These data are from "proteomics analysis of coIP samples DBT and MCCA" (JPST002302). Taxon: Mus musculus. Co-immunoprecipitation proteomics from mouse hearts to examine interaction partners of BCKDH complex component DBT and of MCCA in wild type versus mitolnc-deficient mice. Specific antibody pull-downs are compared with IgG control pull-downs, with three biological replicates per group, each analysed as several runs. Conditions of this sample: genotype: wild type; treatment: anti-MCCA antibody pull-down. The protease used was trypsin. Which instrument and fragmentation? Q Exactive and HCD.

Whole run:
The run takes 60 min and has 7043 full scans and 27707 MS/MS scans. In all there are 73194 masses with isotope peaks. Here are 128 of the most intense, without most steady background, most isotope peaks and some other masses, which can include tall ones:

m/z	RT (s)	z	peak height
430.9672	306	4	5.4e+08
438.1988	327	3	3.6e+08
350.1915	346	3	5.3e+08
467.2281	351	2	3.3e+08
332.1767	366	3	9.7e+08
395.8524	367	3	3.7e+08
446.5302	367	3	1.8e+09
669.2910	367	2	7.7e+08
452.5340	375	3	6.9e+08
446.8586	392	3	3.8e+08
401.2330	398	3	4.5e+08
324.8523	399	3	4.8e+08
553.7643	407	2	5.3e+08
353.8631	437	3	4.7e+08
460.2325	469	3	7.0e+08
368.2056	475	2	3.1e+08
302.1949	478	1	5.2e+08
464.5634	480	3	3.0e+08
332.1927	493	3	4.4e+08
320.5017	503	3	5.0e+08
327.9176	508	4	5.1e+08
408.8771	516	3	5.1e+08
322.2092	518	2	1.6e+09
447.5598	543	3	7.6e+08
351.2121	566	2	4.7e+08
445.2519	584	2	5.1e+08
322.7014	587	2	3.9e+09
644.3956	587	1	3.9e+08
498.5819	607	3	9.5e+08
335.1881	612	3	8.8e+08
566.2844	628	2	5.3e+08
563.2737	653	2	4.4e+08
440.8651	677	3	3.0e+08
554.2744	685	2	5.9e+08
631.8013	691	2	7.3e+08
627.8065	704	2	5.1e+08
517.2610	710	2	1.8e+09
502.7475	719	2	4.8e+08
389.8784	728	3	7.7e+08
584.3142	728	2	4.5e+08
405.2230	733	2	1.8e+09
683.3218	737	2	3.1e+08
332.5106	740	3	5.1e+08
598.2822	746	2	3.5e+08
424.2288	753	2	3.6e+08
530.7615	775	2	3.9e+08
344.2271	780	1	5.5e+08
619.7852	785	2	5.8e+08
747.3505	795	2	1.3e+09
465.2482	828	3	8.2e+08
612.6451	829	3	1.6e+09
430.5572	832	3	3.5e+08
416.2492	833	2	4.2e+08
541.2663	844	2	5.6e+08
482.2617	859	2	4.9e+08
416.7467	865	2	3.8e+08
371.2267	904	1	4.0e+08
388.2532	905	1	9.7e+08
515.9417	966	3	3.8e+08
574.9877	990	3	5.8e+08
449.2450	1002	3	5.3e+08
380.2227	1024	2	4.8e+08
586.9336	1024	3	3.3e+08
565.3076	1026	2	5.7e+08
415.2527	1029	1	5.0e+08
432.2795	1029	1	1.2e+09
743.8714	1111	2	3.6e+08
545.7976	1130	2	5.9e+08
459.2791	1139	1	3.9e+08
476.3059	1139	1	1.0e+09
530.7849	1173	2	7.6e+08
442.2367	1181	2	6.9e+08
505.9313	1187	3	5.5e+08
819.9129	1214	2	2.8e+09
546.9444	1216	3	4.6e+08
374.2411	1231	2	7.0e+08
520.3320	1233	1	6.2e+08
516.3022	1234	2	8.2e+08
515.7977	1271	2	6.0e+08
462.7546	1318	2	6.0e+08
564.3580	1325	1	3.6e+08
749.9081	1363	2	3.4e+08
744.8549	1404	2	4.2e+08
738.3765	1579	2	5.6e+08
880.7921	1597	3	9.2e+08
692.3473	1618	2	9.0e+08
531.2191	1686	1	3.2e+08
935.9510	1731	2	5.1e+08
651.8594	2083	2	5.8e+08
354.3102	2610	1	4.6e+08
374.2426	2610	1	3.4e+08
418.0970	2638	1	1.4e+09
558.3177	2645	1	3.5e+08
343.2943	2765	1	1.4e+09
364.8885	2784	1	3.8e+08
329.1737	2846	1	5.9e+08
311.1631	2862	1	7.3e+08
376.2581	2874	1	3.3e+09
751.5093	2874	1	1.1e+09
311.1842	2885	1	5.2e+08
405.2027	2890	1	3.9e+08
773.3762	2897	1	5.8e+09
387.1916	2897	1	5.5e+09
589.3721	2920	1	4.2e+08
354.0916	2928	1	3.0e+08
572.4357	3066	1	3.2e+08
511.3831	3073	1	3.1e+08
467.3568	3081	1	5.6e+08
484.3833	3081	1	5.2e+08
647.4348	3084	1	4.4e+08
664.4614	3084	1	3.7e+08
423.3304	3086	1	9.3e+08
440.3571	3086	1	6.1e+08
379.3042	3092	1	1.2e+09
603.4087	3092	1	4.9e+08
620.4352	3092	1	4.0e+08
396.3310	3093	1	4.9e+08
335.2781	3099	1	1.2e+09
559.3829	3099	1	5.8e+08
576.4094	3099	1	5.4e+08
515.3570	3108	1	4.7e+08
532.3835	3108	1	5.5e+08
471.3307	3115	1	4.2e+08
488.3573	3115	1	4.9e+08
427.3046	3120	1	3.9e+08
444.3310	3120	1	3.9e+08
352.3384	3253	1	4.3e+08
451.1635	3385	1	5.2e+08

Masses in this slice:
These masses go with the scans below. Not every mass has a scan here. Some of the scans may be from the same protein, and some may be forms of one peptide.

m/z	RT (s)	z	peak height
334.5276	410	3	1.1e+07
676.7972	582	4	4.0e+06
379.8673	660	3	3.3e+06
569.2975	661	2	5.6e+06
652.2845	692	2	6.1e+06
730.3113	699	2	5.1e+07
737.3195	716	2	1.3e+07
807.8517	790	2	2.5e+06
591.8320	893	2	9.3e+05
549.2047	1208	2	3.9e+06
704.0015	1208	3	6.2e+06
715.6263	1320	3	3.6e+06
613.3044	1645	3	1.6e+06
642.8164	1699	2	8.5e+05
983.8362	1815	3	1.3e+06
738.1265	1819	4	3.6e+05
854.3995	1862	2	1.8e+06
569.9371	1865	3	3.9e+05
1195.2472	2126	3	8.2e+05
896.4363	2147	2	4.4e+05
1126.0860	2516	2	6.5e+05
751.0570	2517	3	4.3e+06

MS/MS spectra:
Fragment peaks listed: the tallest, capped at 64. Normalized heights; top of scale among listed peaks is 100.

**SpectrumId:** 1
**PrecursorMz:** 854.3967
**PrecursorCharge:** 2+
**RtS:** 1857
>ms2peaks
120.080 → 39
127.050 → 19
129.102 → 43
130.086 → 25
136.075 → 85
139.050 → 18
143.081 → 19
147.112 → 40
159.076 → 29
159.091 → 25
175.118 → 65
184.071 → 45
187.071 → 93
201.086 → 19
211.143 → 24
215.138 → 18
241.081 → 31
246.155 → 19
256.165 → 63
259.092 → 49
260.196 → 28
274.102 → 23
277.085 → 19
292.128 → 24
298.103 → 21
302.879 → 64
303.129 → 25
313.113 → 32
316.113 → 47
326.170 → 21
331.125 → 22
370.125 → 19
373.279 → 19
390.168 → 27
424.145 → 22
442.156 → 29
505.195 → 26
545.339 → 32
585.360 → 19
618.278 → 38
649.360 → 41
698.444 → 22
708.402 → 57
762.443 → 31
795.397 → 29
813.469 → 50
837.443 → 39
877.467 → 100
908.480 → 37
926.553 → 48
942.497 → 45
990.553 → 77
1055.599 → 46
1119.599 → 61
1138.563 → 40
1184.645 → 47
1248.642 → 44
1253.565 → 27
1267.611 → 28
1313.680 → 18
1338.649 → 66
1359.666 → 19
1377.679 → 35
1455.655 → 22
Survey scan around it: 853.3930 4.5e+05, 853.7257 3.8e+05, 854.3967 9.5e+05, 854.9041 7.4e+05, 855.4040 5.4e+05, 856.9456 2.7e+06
Call: GSGEEEEIDIM[+15.9949]ELLK, 0.90
From: Titin (Ttn, A2ASS6)
Interpreted peaks: 127.050 [b2-18], 129.102 [y1-18], 130.086 [y1-17], 147.112 [y1], 184.071 [b3-18], 260.196 [y2], 274.102 [int(SGE)], 298.103 [int(GEE-18)], 303.129 [a4], 313.113 [b4-18], 316.113 [int(GEE)], 331.125 [b4], 373.279 [y3], 390.168 [int(IM[+15.9949]E)], 442.156 [b5-18], 505.195 [int(DIM[+15.9949]E)], 585.360 [y5-64], 649.360 [y5], 698.444 [y6-64], 762.443 [y6], 813.469 [y7-64], 877.467 [y7], 926.553 [y8-64], 990.553 [y8], 1055.599 [y9-64], 1119.599 [y9], 1184.645 [y10-64], 1248.642 [y10], 1313.680 [y11-64], 1359.666 [y11-18], 1377.679 [y11]
Looks chimeric with: AALIAEETLQLSYER, 2+, precursor 853.95. Ions: 143.081 [b2], 175.118 [y1], 256.165 [b3], 795.397 [y6], 908.480 [y7], 1267.611 [y10], 1338.649 [y11]

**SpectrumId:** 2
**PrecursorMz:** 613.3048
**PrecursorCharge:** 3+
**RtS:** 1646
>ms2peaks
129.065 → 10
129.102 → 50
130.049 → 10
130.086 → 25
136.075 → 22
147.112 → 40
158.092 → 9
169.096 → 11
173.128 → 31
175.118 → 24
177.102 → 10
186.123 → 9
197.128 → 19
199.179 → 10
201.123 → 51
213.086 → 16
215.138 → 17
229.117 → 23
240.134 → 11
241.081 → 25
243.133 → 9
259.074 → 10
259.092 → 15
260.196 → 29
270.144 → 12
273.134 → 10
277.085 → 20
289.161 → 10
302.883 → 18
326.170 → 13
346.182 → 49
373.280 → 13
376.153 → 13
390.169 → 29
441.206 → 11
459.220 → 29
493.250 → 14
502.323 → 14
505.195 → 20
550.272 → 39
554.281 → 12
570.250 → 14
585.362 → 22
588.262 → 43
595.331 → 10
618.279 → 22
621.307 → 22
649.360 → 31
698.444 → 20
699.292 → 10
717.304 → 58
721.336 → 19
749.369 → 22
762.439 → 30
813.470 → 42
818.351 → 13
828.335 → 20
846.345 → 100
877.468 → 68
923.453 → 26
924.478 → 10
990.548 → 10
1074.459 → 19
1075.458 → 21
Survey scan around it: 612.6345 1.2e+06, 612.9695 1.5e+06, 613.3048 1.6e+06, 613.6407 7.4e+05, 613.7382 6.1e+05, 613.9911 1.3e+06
Call: KGSGEEEEIDIM[+15.9949]ELLK picked at isotope +2, 0.99
From: Titin (Ttn, A2ASS6)
Interpreted peaks: 129.102 [y1-18], 130.086 [y1-17], 147.112 [y1], 169.096 [b2-17], 186.123 [b2], 260.196 [y2], 373.280 [y3], 376.153 [int(DIM[+15.9949])], 390.169 [int(IM[+15.9949]E)], 441.206 [b5-18], 459.220 [b5], 502.323 [y4], 505.195 [int(DIM[+15.9949]E)], 570.250 [b6-18], 585.362 [y5-64], 588.262 [b6], 649.360 [y5], 698.444 [y6-64], 699.292 [b7-18], 717.304 [b7], 762.439 [y6], 813.470 [y7-64], 818.351 [a8], 828.335 [b8-18], 846.345 [b8], 877.468 [y7], 990.548 [y8], 1074.459 [b10], 1075.458 [b10 iso1]

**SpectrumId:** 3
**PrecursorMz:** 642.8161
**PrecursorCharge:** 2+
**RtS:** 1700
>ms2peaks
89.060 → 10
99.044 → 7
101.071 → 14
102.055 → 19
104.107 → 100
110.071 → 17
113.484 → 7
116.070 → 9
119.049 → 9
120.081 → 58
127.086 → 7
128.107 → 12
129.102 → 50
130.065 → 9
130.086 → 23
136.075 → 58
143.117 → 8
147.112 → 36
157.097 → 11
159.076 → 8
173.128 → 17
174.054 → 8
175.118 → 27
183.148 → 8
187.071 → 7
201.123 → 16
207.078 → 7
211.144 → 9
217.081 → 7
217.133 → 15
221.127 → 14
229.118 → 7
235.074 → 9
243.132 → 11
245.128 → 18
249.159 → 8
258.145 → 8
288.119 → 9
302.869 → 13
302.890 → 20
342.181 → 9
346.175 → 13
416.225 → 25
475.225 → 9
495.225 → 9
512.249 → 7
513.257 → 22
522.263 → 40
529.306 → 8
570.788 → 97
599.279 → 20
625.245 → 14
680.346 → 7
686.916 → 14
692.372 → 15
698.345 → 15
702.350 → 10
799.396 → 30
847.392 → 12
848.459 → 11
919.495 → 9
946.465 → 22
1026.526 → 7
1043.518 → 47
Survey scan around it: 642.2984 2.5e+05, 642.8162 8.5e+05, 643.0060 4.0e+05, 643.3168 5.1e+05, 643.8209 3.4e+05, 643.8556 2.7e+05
Call: GSPPFTVSW[+31.9898]FK, 0.90
From: Titin (Ttn, A2ASS6)
Interpreted peaks: 120.081 [immonium F], 129.102 [y1-18], 130.086 [y1-17], 147.112 [y1], 342.181 [int(PPF)], 346.175 [int(PFT)], 495.225 [y3-17], 512.249 [y3], 513.257 [y8-18(2+)], 522.263 [y8(2+)], 570.788 [y9(2+)], 599.279 [y4], 698.345 [y5], 799.396 [y6], 946.465 [y7], 1043.518 [y8]

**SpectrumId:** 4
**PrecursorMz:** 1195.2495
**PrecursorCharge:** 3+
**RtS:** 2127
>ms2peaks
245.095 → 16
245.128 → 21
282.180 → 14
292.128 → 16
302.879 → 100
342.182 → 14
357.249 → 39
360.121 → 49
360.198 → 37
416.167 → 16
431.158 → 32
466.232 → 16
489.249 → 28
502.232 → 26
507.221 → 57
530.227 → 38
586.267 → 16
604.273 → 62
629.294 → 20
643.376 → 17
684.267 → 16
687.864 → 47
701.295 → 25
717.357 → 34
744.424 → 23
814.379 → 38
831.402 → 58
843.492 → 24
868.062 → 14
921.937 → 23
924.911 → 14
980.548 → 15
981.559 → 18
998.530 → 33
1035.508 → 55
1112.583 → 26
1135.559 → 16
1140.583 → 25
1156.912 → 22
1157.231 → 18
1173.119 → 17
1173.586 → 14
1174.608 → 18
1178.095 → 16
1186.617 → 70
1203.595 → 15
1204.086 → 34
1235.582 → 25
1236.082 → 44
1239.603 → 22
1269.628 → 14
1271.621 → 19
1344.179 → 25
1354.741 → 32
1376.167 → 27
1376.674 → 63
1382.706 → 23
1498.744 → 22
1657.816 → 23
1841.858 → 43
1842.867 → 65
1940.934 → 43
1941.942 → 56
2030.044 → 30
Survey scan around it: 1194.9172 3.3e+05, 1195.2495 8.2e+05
Call: NPPFFDIPLAPM[+15.9949]DAVVGESADLEC[+57.0215]HVTGTQPIK picked at isotope +2, 0.75 or NPPFFDIPLAP[+15.9949]MDAVVGESADLEC[+57.0215]HVTGTQPIK picked at isotope +2, 0.10
From: Titin (Ttn, A2ASS6)
Interpreted peaks under the best match: 282.180 [int(PLA)], 292.128 [b3-17], 342.182 [int(PPF)], 357.249 [y3], 360.121 [int(PM[+15.9949]D)], 431.158 [int(APM[+15.9949]D)], 489.249 [int(PPFF)], 507.221 [int(PFFD)], 530.227 [int(PM[+15.9949]DAV)], 586.267 [b5-17], 604.273 [int(PPFFD)], 629.294 [int(PM[+15.9949]DAVV)], 643.376 [y6], 701.295 [b6-17], 717.357 [int(PPFFDI)], 744.424 [y7], 814.379 [b7-17], 831.402 [b7], 843.492 [y8], 980.548 [y9], 981.559 [y9 iso1], 1112.583 [b10], 1140.583 [y10], 1235.582 [y23(2+)], 1236.082 [y23(2+) iso1], 1269.628 [y11], 1376.167 [y26(2+)], 1376.674 [y26(2+) iso1], 1382.706 [y12], 1841.858 [y17], 1842.867 [y17 iso1], 1940.934 [y18], 1941.942 [y18 iso1]

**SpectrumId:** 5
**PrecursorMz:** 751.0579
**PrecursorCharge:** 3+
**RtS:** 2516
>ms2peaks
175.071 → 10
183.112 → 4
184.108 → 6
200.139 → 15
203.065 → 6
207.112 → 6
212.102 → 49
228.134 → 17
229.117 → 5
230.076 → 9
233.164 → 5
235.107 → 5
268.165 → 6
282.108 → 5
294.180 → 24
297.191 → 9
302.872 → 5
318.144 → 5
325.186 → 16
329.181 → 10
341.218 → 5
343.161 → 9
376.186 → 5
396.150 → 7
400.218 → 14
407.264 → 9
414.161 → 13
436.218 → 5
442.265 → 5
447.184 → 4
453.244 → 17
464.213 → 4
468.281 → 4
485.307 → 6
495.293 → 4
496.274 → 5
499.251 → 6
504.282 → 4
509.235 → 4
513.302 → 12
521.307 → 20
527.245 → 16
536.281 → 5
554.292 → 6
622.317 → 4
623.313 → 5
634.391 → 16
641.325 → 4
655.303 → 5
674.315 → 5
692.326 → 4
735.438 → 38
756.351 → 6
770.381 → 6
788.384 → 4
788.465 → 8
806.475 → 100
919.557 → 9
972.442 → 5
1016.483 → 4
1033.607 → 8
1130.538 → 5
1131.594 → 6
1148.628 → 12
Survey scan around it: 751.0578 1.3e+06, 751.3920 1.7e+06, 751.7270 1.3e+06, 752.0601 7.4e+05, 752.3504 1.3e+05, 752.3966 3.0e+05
Call: DSPNIQTSFLDNIATLNIFK, 0.99
From: Titin (Ttn, A2ASS6)
Interpreted peaks: 175.071 [a2], 184.108 [int(PN-28)], 200.139 [int(NI-28)], 203.065 [b2], 207.112 [int(SF-28)], 212.102 [int(PN)], 228.134 [int(NI)], 229.117 [int(LD)], 230.076 [int(DN)], 235.107 [int(SF)], 282.108 [b3-18], 294.180 [y2], 325.186 [int(PNI)], 329.181 [int(TLN)], 341.218 [int(LNI)], 343.161 [int(LDN)], 376.186 [int(FLD)], 396.150 [b4-18], 400.218 [int(NIAT)], 407.264 [y3], 414.161 [b4], 442.265 [int(TLNI)], 453.244 [int(PNIQ)], 464.213 [int(QTSF)], 499.251 [a5], 504.282 [y4-17], 509.235 [b5-18], 521.307 [y4], 527.245 [b5], 554.292 [int(PNIQT)], 634.391 [y5], 641.325 [int(PNIQTS)], 655.303 [b6], 735.438 [y6], 756.351 [b7], 788.465 [y7-18], 806.475 [y7], 919.557 [y8], 972.442 [b9-18], 1033.607 [y9], 1131.594 [y10-17], 1148.628 [y10]

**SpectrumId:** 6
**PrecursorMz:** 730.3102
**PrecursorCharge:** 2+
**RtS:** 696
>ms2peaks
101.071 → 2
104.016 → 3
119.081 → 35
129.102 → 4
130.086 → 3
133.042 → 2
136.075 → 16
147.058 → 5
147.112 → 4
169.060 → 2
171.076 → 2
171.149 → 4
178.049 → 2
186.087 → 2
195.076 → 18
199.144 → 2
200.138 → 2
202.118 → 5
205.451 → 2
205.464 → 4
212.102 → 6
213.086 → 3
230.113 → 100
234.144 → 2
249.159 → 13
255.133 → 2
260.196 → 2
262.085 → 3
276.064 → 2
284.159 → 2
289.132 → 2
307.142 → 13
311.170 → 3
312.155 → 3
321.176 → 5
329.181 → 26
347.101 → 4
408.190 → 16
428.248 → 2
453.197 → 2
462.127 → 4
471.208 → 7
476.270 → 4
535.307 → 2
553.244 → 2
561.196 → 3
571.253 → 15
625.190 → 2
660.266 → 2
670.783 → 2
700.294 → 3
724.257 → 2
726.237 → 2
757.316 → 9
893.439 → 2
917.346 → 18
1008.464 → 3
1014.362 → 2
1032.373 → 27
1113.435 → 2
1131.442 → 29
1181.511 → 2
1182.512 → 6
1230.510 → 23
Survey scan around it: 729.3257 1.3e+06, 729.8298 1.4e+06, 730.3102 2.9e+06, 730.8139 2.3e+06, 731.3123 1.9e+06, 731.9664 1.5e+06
Call: TQVVDC[+57.0215]GEYTC[+57.0215]K, 0.99
From: Titin (Ttn, A2ASS6)
Interpreted peaks: 101.071 [immonium Q], 129.102 [y1-18], 130.086 [y1-17], 133.042 [immonium C(cam)], 136.075 [immonium Y], 147.112 [y1], 171.149 [int(VV-28)], 199.144 [int(VV)], 202.118 [a2], 212.102 [b2-18], 213.086 [b2-17], 230.113 [b2], 262.085 [int(TC[+57.0215])], 276.064 [int(DC[+57.0215])], 289.132 [y2-18], 307.142 [y2], 311.170 [b3-18], 312.155 [b3-17], 329.181 [b3], 347.101 [int(C[+57.0215]GE)], 408.190 [y3], 428.248 [b4], 462.127 [int(DC[+57.0215]GE)], 553.244 [y4-18], 571.253 [y4], 670.783 [y11-18(2+)], 700.294 [y5], 757.316 [y6], 917.346 [y7], 1014.362 [y8-18], 1032.373 [y8], 1113.435 [y9-18], 1131.442 [y9], 1230.510 [y10]

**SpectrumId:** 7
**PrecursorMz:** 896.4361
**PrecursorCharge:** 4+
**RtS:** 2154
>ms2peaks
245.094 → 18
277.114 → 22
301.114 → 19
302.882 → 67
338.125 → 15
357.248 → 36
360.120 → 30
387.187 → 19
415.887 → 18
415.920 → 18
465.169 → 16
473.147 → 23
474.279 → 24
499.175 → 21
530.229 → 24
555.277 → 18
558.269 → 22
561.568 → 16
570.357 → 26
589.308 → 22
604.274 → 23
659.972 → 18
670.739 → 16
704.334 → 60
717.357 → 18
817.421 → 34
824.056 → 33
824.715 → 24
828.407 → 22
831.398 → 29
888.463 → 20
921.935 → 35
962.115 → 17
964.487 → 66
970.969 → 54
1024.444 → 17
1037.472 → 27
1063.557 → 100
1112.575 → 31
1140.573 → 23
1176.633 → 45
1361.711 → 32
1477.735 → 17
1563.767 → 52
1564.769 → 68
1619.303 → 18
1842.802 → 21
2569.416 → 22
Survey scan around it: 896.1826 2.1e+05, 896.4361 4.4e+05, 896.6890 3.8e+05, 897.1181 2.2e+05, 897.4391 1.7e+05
Call: NPPFFDIPLAPM[+15.9949]DAVVGESADLEC[+57.0215]HVTGTQPIK picked at isotope +1, 0.50 or NPPFFDIPLAP[+15.9949]MDAVVGESADLEC[+57.0215]HVTGTQPIK picked at isotope +1, 0.10 or something unlisted, 0.40
From: Titin (Ttn, A2ASS6), if the peptide is right
Interpreted peaks under the best match: 357.248 [y3], 824.056 [y23(3+)], 828.407 [y15(2+)], 831.398 [b7], 970.969 [y18(2+)], 1112.575 [b10], 1140.573 [y10], 1563.767 [y29(2+)]

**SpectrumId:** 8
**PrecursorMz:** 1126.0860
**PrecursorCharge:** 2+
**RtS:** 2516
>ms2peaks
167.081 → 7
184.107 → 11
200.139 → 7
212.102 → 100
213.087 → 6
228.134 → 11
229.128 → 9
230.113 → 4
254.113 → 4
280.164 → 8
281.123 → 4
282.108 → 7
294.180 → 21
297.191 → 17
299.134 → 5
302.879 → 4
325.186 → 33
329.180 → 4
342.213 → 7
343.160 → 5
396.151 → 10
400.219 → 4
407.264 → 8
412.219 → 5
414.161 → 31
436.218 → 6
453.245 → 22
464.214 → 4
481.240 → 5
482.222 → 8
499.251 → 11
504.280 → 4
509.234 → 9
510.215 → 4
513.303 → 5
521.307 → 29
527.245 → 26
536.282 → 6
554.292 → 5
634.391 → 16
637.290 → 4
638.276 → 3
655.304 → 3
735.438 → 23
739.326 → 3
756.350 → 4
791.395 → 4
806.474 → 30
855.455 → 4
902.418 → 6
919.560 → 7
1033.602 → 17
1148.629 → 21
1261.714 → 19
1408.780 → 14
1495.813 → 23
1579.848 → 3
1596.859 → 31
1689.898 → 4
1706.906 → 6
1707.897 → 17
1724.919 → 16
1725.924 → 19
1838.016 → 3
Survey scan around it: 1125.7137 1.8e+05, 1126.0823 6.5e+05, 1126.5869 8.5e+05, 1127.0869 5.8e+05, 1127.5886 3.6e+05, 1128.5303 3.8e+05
The same neutral mass as scan 5, at another charge and at about the same time. The peaks in common include scan 5's y3, y4, y5, y6, y7, y8, y9 and y10.
Call: DSPNIQTSFLDNIATLNIFK, 0.98
From: Titin (Ttn, A2ASS6)
Interpreted peaks: 184.107 [int(PN-28)], 200.139 [int(NI-28)], 212.102 [int(PN)], 228.134 [int(NI)], 230.113 [int(QT)], 281.123 [int(SPN-18)], 282.108 [b3-18], 294.180 [y2], 299.134 [int(SPN)], 325.186 [int(PNI)], 329.180 [int(TLN)], 343.160 [int(LDN)], 396.151 [b4-18], 400.219 [int(NIAT)], 407.264 [y3], 412.219 [int(SPNI)], 414.161 [b4], 453.245 [int(PNIQ)], 464.214 [int(QTSF)], 499.251 [a5], 504.280 [y4-17], 509.234 [b5-18], 510.215 [b5-17], 521.307 [y4], 527.245 [b5], 554.292 [int(PNIQT)], 634.391 [y5], 637.290 [b6-18], 638.276 [b6-17], 655.304 [b6], 735.438 [y6], 739.326 [b7-17], 756.350 [b7], 806.474 [y7], 919.560 [y8], 1033.602 [y9], 1148.629 [y10], 1261.714 [y11], 1408.780 [y12], 1495.813 [y13], 1596.859 [y14], 1706.906 [y15-18], 1707.897 [y15-17], 1724.919 [y15], 1725.924 [y15 iso1], 1838.016 [y16]

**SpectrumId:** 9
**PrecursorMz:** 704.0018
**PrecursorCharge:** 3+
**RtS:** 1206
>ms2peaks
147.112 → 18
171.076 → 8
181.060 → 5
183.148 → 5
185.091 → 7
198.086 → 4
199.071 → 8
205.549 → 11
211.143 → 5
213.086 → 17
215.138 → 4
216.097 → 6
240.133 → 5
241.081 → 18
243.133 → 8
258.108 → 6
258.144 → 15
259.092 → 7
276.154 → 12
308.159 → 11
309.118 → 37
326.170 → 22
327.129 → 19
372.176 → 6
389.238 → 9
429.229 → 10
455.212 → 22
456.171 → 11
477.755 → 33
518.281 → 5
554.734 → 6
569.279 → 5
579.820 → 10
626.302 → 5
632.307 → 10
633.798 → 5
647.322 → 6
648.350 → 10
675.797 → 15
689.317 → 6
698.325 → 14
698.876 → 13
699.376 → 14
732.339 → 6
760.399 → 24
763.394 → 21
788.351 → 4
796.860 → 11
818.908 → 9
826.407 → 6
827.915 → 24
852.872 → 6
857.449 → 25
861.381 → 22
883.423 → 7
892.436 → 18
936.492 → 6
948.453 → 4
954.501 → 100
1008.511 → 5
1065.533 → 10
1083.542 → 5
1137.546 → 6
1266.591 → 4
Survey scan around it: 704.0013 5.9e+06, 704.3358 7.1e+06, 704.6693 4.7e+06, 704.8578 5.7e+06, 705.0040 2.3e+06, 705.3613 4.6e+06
Call: [-17.0265]-QSQEEETHRLEIEELEK, 0.99
From: Titin (Ttn, A2ASS6)
Interpreted peaks: 147.112 [y1], 171.076 [a2], 181.060 [b2-18], 198.086 [int(SQ-18)], 199.071 [b2], 215.138 [int(LE-28)], 216.097 [int(SQ)], 241.081 [int(EE-18)], 243.133 [int(LE)], 258.108 [int(QE)], 258.144 [y2-18], 259.092 [int(EE)], 276.154 [y2], 309.118 [b3-18], 327.129 [b3], 372.176 [int(EIE)], 389.238 [y3], 456.171 [b4], 518.281 [y4], 554.734 [b9(2+)], 579.820 [y9(2+)], 647.322 [y5], 648.350 [y10(2+)], 675.797 [b11(2+)], 698.325 [p-17(3+)], 698.876 [y11(2+)], 699.376 [y11(2+) iso1], 732.339 [b12(2+)], 760.399 [y6], 763.394 [y12(2+)], 788.351 [b13-17(2+)], 796.860 [b13(2+)], 818.908 [y13-18(2+)], 827.915 [y13(2+)], 852.872 [b14-17(2+)], 861.381 [b14(2+)], 883.423 [y14-18(2+)], 892.436 [y14(2+)]

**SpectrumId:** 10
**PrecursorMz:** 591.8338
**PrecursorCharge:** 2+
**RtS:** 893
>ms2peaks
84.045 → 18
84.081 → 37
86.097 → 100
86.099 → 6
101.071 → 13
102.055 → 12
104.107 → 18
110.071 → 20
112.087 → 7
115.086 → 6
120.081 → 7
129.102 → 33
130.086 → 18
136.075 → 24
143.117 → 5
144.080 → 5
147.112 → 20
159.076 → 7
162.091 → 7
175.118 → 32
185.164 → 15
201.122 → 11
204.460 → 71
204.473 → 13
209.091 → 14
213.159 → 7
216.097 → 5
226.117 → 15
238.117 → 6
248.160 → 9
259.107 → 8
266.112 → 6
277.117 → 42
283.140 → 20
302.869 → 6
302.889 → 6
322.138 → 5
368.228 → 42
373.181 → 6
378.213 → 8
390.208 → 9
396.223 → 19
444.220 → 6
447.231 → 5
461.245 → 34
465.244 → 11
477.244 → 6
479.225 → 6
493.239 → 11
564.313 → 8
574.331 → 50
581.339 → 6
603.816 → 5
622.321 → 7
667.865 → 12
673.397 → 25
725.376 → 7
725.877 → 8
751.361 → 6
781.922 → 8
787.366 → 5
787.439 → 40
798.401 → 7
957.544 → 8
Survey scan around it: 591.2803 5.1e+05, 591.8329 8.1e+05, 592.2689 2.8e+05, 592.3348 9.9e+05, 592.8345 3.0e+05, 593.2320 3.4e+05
Call: KN[-17.0265]GINVIASQR, 0.70 or something unlisted, 0.30
From: Titin (Ttn, A2ASS6), if the peptide is right
Interpreted peaks: 84.045 [immonium Q-17], 84.081 [immonium K-17], 86.097 [immonium L/I], 101.071 [immonium Q], 112.087 [immonium R-17], 175.118 [y1], 209.091 [b2-17], 226.117 [b2], 266.112 [b3-17], 283.140 [b3], 368.228 [a4], 373.181 [y3-17], 378.213 [b4-18], 390.208 [y3], 396.223 [b4], 444.220 [y4-17], 461.245 [y4], 493.239 [b5-17], 574.331 [y5], 673.397 [y6], 787.439 [y7], 957.544 [y9]

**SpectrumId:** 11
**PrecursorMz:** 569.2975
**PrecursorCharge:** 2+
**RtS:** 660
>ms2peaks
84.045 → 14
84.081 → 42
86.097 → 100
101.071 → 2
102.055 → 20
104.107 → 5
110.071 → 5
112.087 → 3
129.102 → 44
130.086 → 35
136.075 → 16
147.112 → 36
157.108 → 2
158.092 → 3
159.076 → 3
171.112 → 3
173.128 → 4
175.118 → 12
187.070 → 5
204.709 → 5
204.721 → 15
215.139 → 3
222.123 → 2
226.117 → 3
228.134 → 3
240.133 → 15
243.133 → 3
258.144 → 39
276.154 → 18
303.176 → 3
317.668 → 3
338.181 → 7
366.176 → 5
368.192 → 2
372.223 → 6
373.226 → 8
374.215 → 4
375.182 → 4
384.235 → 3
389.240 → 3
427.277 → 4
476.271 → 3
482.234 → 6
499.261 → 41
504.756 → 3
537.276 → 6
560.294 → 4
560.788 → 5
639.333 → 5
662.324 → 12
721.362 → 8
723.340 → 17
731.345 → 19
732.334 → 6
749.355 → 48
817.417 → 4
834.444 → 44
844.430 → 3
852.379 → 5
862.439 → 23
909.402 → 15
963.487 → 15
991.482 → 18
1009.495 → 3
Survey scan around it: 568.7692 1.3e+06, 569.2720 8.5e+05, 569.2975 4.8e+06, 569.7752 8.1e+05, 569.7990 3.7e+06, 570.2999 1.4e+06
Call: RLNDYSIEK, 0.99
From: Titin (Ttn, A2ASS6)
Interpreted peaks: 84.045 [immonium E-18], 84.081 [immonium K-17], 86.097 [immonium L/I], 102.055 [immonium E], 112.087 [immonium R-17], 129.102 [y1-18], 130.086 [y1-17], 136.075 [immonium Y], 147.112 [y1], 215.139 [int(IE-28)], 243.133 [int(IE)], 258.144 [y2-18], 276.154 [y2], 366.176 [b6-18(2+)], 375.182 [b6(2+)], 384.235 [b3], 389.240 [y3], 476.271 [y4], 482.234 [b4-17], 499.261 [b4], 560.294 [p-18(2+)], 560.788 [p-17(2+)], 639.333 [y5], 662.324 [b5], 721.362 [a6], 731.345 [b6-18], 732.334 [b6-17], 749.355 [b6], 834.444 [a7], 844.430 [b7-18], 862.439 [b7], 963.487 [a8], 991.482 [b8]
Looks chimeric with: GGLGEGEYAQR, 2+, precursor 568.77. Ions: 175.118 [y1], 228.134 [b3], 303.176 [y2], 374.215 [y3], 537.276 [y4], 723.340 [y6], 852.379 [y7], 909.402 [y8]

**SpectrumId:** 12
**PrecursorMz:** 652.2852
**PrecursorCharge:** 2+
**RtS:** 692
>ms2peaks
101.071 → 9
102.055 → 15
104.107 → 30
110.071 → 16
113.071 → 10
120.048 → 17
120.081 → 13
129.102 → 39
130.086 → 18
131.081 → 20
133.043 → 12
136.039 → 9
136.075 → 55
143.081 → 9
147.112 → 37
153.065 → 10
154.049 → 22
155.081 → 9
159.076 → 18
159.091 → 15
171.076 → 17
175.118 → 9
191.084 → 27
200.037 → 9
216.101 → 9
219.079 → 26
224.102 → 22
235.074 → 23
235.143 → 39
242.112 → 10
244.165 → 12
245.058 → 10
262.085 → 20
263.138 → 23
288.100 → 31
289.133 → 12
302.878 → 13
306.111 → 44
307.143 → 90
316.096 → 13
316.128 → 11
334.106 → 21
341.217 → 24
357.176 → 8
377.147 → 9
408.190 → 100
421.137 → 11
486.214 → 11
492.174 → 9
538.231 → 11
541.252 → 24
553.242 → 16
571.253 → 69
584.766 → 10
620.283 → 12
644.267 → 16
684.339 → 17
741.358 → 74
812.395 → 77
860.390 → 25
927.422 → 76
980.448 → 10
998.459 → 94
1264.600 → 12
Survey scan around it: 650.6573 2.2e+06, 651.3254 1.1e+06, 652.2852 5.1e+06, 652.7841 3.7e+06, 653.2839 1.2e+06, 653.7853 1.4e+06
Call: ASM[+15.9949]ADAGLYTC[+57.0215]K, 0.99
From: Titin (Ttn, A2ASS6)
Interpreted peaks: 129.102 [y1-18], 130.086 [y1-17], 131.081 [a2], 133.043 [immonium C(cam)], 136.075 [immonium Y], 147.112 [y1], 159.076 [b2], 191.084 [int(M[+15.9949]A-28)], 219.079 [int(M[+15.9949]A)], 235.074 [int(SM[+15.9949])], 242.112 [b3-64], 262.085 [int(TC[+57.0215])], 288.100 [b3-18], 289.133 [y2-18], 306.111 [b3], 307.143 [y2], 334.106 [int(M[+15.9949]AD)], 357.176 [int(DAGL)], 377.147 [b4], 408.190 [y3], 421.137 [int(SM[+15.9949]AD)], 492.174 [b5], 538.231 [int(LYTC[+57.0215])], 553.242 [y4-18], 571.253 [y4], 620.283 [p-64(2+)], 684.339 [y5], 741.358 [y6], 812.395 [y7], 927.422 [y8], 980.448 [y9-18], 998.459 [y9]

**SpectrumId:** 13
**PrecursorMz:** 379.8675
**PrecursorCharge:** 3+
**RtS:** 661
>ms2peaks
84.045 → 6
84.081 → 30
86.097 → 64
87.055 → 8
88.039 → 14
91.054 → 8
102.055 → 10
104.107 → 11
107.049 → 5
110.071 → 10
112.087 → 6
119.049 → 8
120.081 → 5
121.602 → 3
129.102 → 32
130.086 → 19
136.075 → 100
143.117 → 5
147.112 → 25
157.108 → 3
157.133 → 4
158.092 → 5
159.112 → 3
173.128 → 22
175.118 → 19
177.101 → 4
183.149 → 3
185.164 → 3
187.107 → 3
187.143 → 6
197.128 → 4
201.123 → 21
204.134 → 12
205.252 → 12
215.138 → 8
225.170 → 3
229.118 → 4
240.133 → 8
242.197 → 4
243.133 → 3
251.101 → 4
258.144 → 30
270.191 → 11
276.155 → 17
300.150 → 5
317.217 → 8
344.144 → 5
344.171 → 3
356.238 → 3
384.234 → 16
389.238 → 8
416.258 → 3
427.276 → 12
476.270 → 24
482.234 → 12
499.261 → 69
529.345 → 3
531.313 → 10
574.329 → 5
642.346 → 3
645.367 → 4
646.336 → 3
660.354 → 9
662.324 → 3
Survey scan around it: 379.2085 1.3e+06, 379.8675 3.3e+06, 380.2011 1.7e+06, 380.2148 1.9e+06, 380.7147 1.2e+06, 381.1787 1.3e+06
Same neutral mass as scan 11, in a different charge state and at about the same time. Shared peaks include scan 11's b3, b4, b5, y1, y2, y3 and y4.
Call: RLNDYSIEK, 0.99
From: Titin (Ttn, A2ASS6)
Interpreted peaks: 84.045 [immonium E-18], 84.081 [immonium K-17], 86.097 [immonium L/I], 87.055 [immonium N], 88.039 [immonium D], 102.055 [immonium E], 112.087 [immonium R-17], 129.102 [y1-18], 130.086 [y1-17], 136.075 [immonium Y], 147.112 [y1], 173.128 [int(SI-28)], 201.123 [int(SI)], 215.138 [int(IE-28)], 242.197 [a2], 243.133 [int(IE)], 251.101 [int(YS)], 258.144 [y2-18], 270.191 [b2], 276.155 [y2], 356.238 [a3], 384.234 [b3], 389.238 [y3], 476.270 [y4], 482.234 [b4-17], 499.261 [b4], 662.324 [b5]

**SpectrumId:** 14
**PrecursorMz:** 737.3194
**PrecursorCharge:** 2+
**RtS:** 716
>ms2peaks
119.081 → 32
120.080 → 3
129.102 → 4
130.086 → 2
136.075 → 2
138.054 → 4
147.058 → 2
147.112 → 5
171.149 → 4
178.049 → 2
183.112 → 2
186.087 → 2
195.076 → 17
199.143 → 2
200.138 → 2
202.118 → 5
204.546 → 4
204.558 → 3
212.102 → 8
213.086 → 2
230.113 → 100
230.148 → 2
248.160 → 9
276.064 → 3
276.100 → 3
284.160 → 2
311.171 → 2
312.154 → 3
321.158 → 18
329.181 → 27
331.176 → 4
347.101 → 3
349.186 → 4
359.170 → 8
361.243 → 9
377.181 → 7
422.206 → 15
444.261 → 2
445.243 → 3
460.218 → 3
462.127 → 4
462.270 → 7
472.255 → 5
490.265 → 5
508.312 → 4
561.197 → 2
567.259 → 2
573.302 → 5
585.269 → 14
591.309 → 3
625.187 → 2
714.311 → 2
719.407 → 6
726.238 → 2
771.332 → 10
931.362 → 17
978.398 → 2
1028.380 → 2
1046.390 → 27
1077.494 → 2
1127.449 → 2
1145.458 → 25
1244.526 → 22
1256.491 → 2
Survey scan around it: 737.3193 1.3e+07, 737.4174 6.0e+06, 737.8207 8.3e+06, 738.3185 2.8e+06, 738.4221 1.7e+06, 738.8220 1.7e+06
Against scan 6, this peptide measures about 14.02 Da heavier. The peaks in common include that scan's b2, b3 and y1. Shifted by that mass: scan 6's y2 to 321.158, y3 to 422.206, y4 to 585.269, y5 to 714.311, y6 to 771.332.
Call: TQVVDC[+57.0215]GEYTC[+71.0371]K, 0.75 or something unlisted, 0.25
From: Titin (Ttn, A2ASS6), if the peptide is right
Interpreted peaks: 129.102 [y1-18], 130.086 [y1-17], 136.075 [immonium Y], 147.112 [y1], 171.149 [int(VV-28)], 199.143 [int(VV)], 202.118 [a2], 212.102 [b2-18], 213.086 [b2-17], 230.113 [b2], 276.064 [int(DC[+57.0215])], 276.100 [int(TC[+71.0371])], 311.171 [b3-18], 312.154 [b3-17], 321.158 [y2], 329.181 [b3], 347.101 [int(C[+57.0215]GE)], 422.206 [y3], 462.127 [int(DC[+57.0215]GE)], 567.259 [y4-18], 585.269 [y4], 714.311 [y5], 771.332 [y6], 931.362 [y7], 1028.380 [y8-18], 1046.390 [y8], 1127.449 [y9-18], 1145.458 [y9], 1244.526 [y10]

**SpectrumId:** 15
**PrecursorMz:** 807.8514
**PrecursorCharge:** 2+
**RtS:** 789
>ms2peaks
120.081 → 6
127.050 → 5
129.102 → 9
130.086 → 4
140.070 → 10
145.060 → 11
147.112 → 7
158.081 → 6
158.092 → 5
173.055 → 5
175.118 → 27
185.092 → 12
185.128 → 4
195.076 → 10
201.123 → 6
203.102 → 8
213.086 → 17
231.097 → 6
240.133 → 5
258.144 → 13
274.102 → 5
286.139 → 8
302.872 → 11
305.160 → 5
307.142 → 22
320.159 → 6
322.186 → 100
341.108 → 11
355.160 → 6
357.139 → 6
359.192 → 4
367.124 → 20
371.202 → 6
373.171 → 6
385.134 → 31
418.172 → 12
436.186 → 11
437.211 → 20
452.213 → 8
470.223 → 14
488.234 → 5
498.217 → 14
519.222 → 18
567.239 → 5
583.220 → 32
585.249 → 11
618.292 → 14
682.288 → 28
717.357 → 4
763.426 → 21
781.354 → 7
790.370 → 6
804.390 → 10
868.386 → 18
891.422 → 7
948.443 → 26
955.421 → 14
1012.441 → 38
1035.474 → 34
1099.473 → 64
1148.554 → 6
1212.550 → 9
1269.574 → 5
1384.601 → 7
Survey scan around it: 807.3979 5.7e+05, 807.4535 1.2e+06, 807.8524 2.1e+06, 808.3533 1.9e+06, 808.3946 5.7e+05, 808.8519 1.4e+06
Call: ETN[+0.9840]GLSGSSVVM[+15.9949]EC[+57.0215]K, 0.99
From: Titin (Ttn, A2ASS6)
Interpreted peaks: 127.050 [int(SG-18)], 129.102 [y1-18], 130.086 [y1-17], 145.060 [int(SG)], 147.112 [y1], 173.055 [int(N[+0.9840]G)], 201.123 [int(LS)], 203.102 [a2], 213.086 [b2-18], 231.097 [b2], 240.133 [int(GLS-18)], 258.144 [int(GLS)], 274.102 [int(TN[+0.9840]G)], 286.139 [int(N[+0.9840]GL)], 307.142 [y2], 373.171 [int(N[+0.9840]GLS)], 385.134 [b4-18], 418.172 [y3-18], 436.186 [y3], 498.217 [b5-18], 519.222 [y4-64], 583.220 [y4], 585.249 [b6-18], 618.292 [y5-64], 682.288 [y5], 717.357 [y6-64], 781.354 [y6], 804.390 [y7-64], 868.386 [y7], 891.422 [y8-64], 948.443 [y9-64], 955.421 [y8], 1012.441 [y9], 1035.474 [y10-64], 1099.473 [y10], 1148.554 [y11-64], 1212.550 [y11], 1269.574 [y12], 1384.601 [y13]

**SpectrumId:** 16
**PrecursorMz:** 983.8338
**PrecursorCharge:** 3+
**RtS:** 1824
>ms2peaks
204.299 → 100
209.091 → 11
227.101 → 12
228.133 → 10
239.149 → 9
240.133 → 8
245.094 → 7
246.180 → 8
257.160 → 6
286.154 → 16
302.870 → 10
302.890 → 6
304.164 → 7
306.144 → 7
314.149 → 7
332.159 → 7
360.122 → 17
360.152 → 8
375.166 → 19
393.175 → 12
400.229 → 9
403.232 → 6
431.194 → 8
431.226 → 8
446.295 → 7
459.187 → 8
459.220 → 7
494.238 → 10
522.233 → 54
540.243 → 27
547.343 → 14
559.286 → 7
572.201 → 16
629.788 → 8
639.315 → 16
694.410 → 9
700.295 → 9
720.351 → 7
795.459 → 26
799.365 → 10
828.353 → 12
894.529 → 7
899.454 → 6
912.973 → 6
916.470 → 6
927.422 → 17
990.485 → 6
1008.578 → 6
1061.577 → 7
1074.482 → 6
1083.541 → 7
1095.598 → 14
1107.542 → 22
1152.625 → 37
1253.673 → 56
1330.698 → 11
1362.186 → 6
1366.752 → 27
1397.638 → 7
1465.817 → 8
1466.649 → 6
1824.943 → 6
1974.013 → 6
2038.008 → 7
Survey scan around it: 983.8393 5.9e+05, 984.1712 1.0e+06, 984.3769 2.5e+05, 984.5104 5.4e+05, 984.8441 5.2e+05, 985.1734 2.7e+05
Call: EPPSFVQKPDPM[+15.9949]DVLTGSNVTFTSIVK, 0.99
From: Titin (Ttn, A2ASS6)
Interpreted peaks: 209.091 [b2-18], 227.101 [b2], 228.133 [int(VQ)], 245.094 [int(PM[+15.9949])], 246.180 [y2], 257.160 [int(QK)], 306.144 [b3-18], 314.149 [int(PSF-18)], 332.159 [int(PSF)], 360.122 [int(DPM[+15.9949])], 360.152 [int(TGSN)], 393.175 [b4-18], 431.226 [int(PSFV)], 446.295 [y4], 459.187 [int(PM[+15.9949]DV)], 540.243 [b5-18], 547.343 [y5], 559.286 [int(PSFVQ)], 572.201 [int(PDPM[+15.9949]D)], 639.315 [b6-18], 694.410 [y6], 795.459 [y7], 894.529 [y8], 912.973 [y17(2+)], 1008.578 [y9], 1095.598 [y10], 1107.542 [b10-18], 1152.625 [y11], 1253.673 [y12], 1362.186 [y25(2+)], 1366.752 [y13], 1465.817 [y14], 1466.649 [b13-18], 1824.943 [y17]

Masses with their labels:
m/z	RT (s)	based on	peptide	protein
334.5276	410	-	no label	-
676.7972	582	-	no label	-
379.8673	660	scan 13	RLNDYSIEK	Ttn
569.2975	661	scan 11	RLNDYSIEK	Ttn
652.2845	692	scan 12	ASM[+15.9949]ADAGLYTC[+57.0215]K	Ttn
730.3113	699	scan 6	TQVVDC[+57.0215]GEYTC[+57.0215]K	Ttn
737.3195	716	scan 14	TQVVDC[+57.0215]GEYTC[+71.0371]K (uncertain)	Ttn, if the peptide is right
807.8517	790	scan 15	ETN[+0.9840]GLSGSSVVM[+15.9949]EC[+57.0215]K	Ttn
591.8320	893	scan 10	KN[-17.0265]GINVIASQR (uncertain)	Ttn, if the peptide is right
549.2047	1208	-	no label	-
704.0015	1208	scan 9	[-17.0265]-QSQEEETHRLEIEELEK	Ttn
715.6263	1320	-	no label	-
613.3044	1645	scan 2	KGSGEEEEIDIM[+15.9949]ELLK picked at isotope +2	Ttn
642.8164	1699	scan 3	GSPPFTVSW[+31.9898]FK	Ttn
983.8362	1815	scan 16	EPPSFVQKPDPM[+15.9949]DVLTGSNVTFTSIVK	Ttn
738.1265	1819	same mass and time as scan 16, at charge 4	EPPSFVQKPDPM[+15.9949]DVLTGSNVTFTSIVK	Ttn
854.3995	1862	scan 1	GSGEEEEIDIM[+15.9949]ELLK	Ttn
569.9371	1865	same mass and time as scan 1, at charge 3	GSGEEEEIDIM[+15.9949]ELLK	Ttn
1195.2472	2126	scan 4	NPPFFDIPLAPM[+15.9949]DAVVGESADLEC[+57.0215]HVTGTQPIK picked at isotope +2 (site uncertain)	Ttn
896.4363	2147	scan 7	NPPFFDIPLAPM[+15.9949]DAVVGESADLEC[+57.0215]HVTGTQPIK picked at isotope +1 (only a guess)	Ttn, if the peptide is right
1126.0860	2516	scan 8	DSPNIQTSFLDNIATLNIFK	Ttn
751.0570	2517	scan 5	DSPNIQTSFLDNIATLNIFK	Ttn

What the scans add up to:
- Scans 1, 2, 3, 4, 5, 6, 8, 9, 11, 12, 13, 15 and 16: 11 peptides of Titin (Ttn, A2ASS6). These scans cover residues 4406-4417, 8578-8592, 8661-8698, 8761-8769, 8987-9006, 9039-9071, 9200-9211, 9457-9472 and 9503-9519 of its 35213 residues. Scans 7, 10 and 14 may belong here too.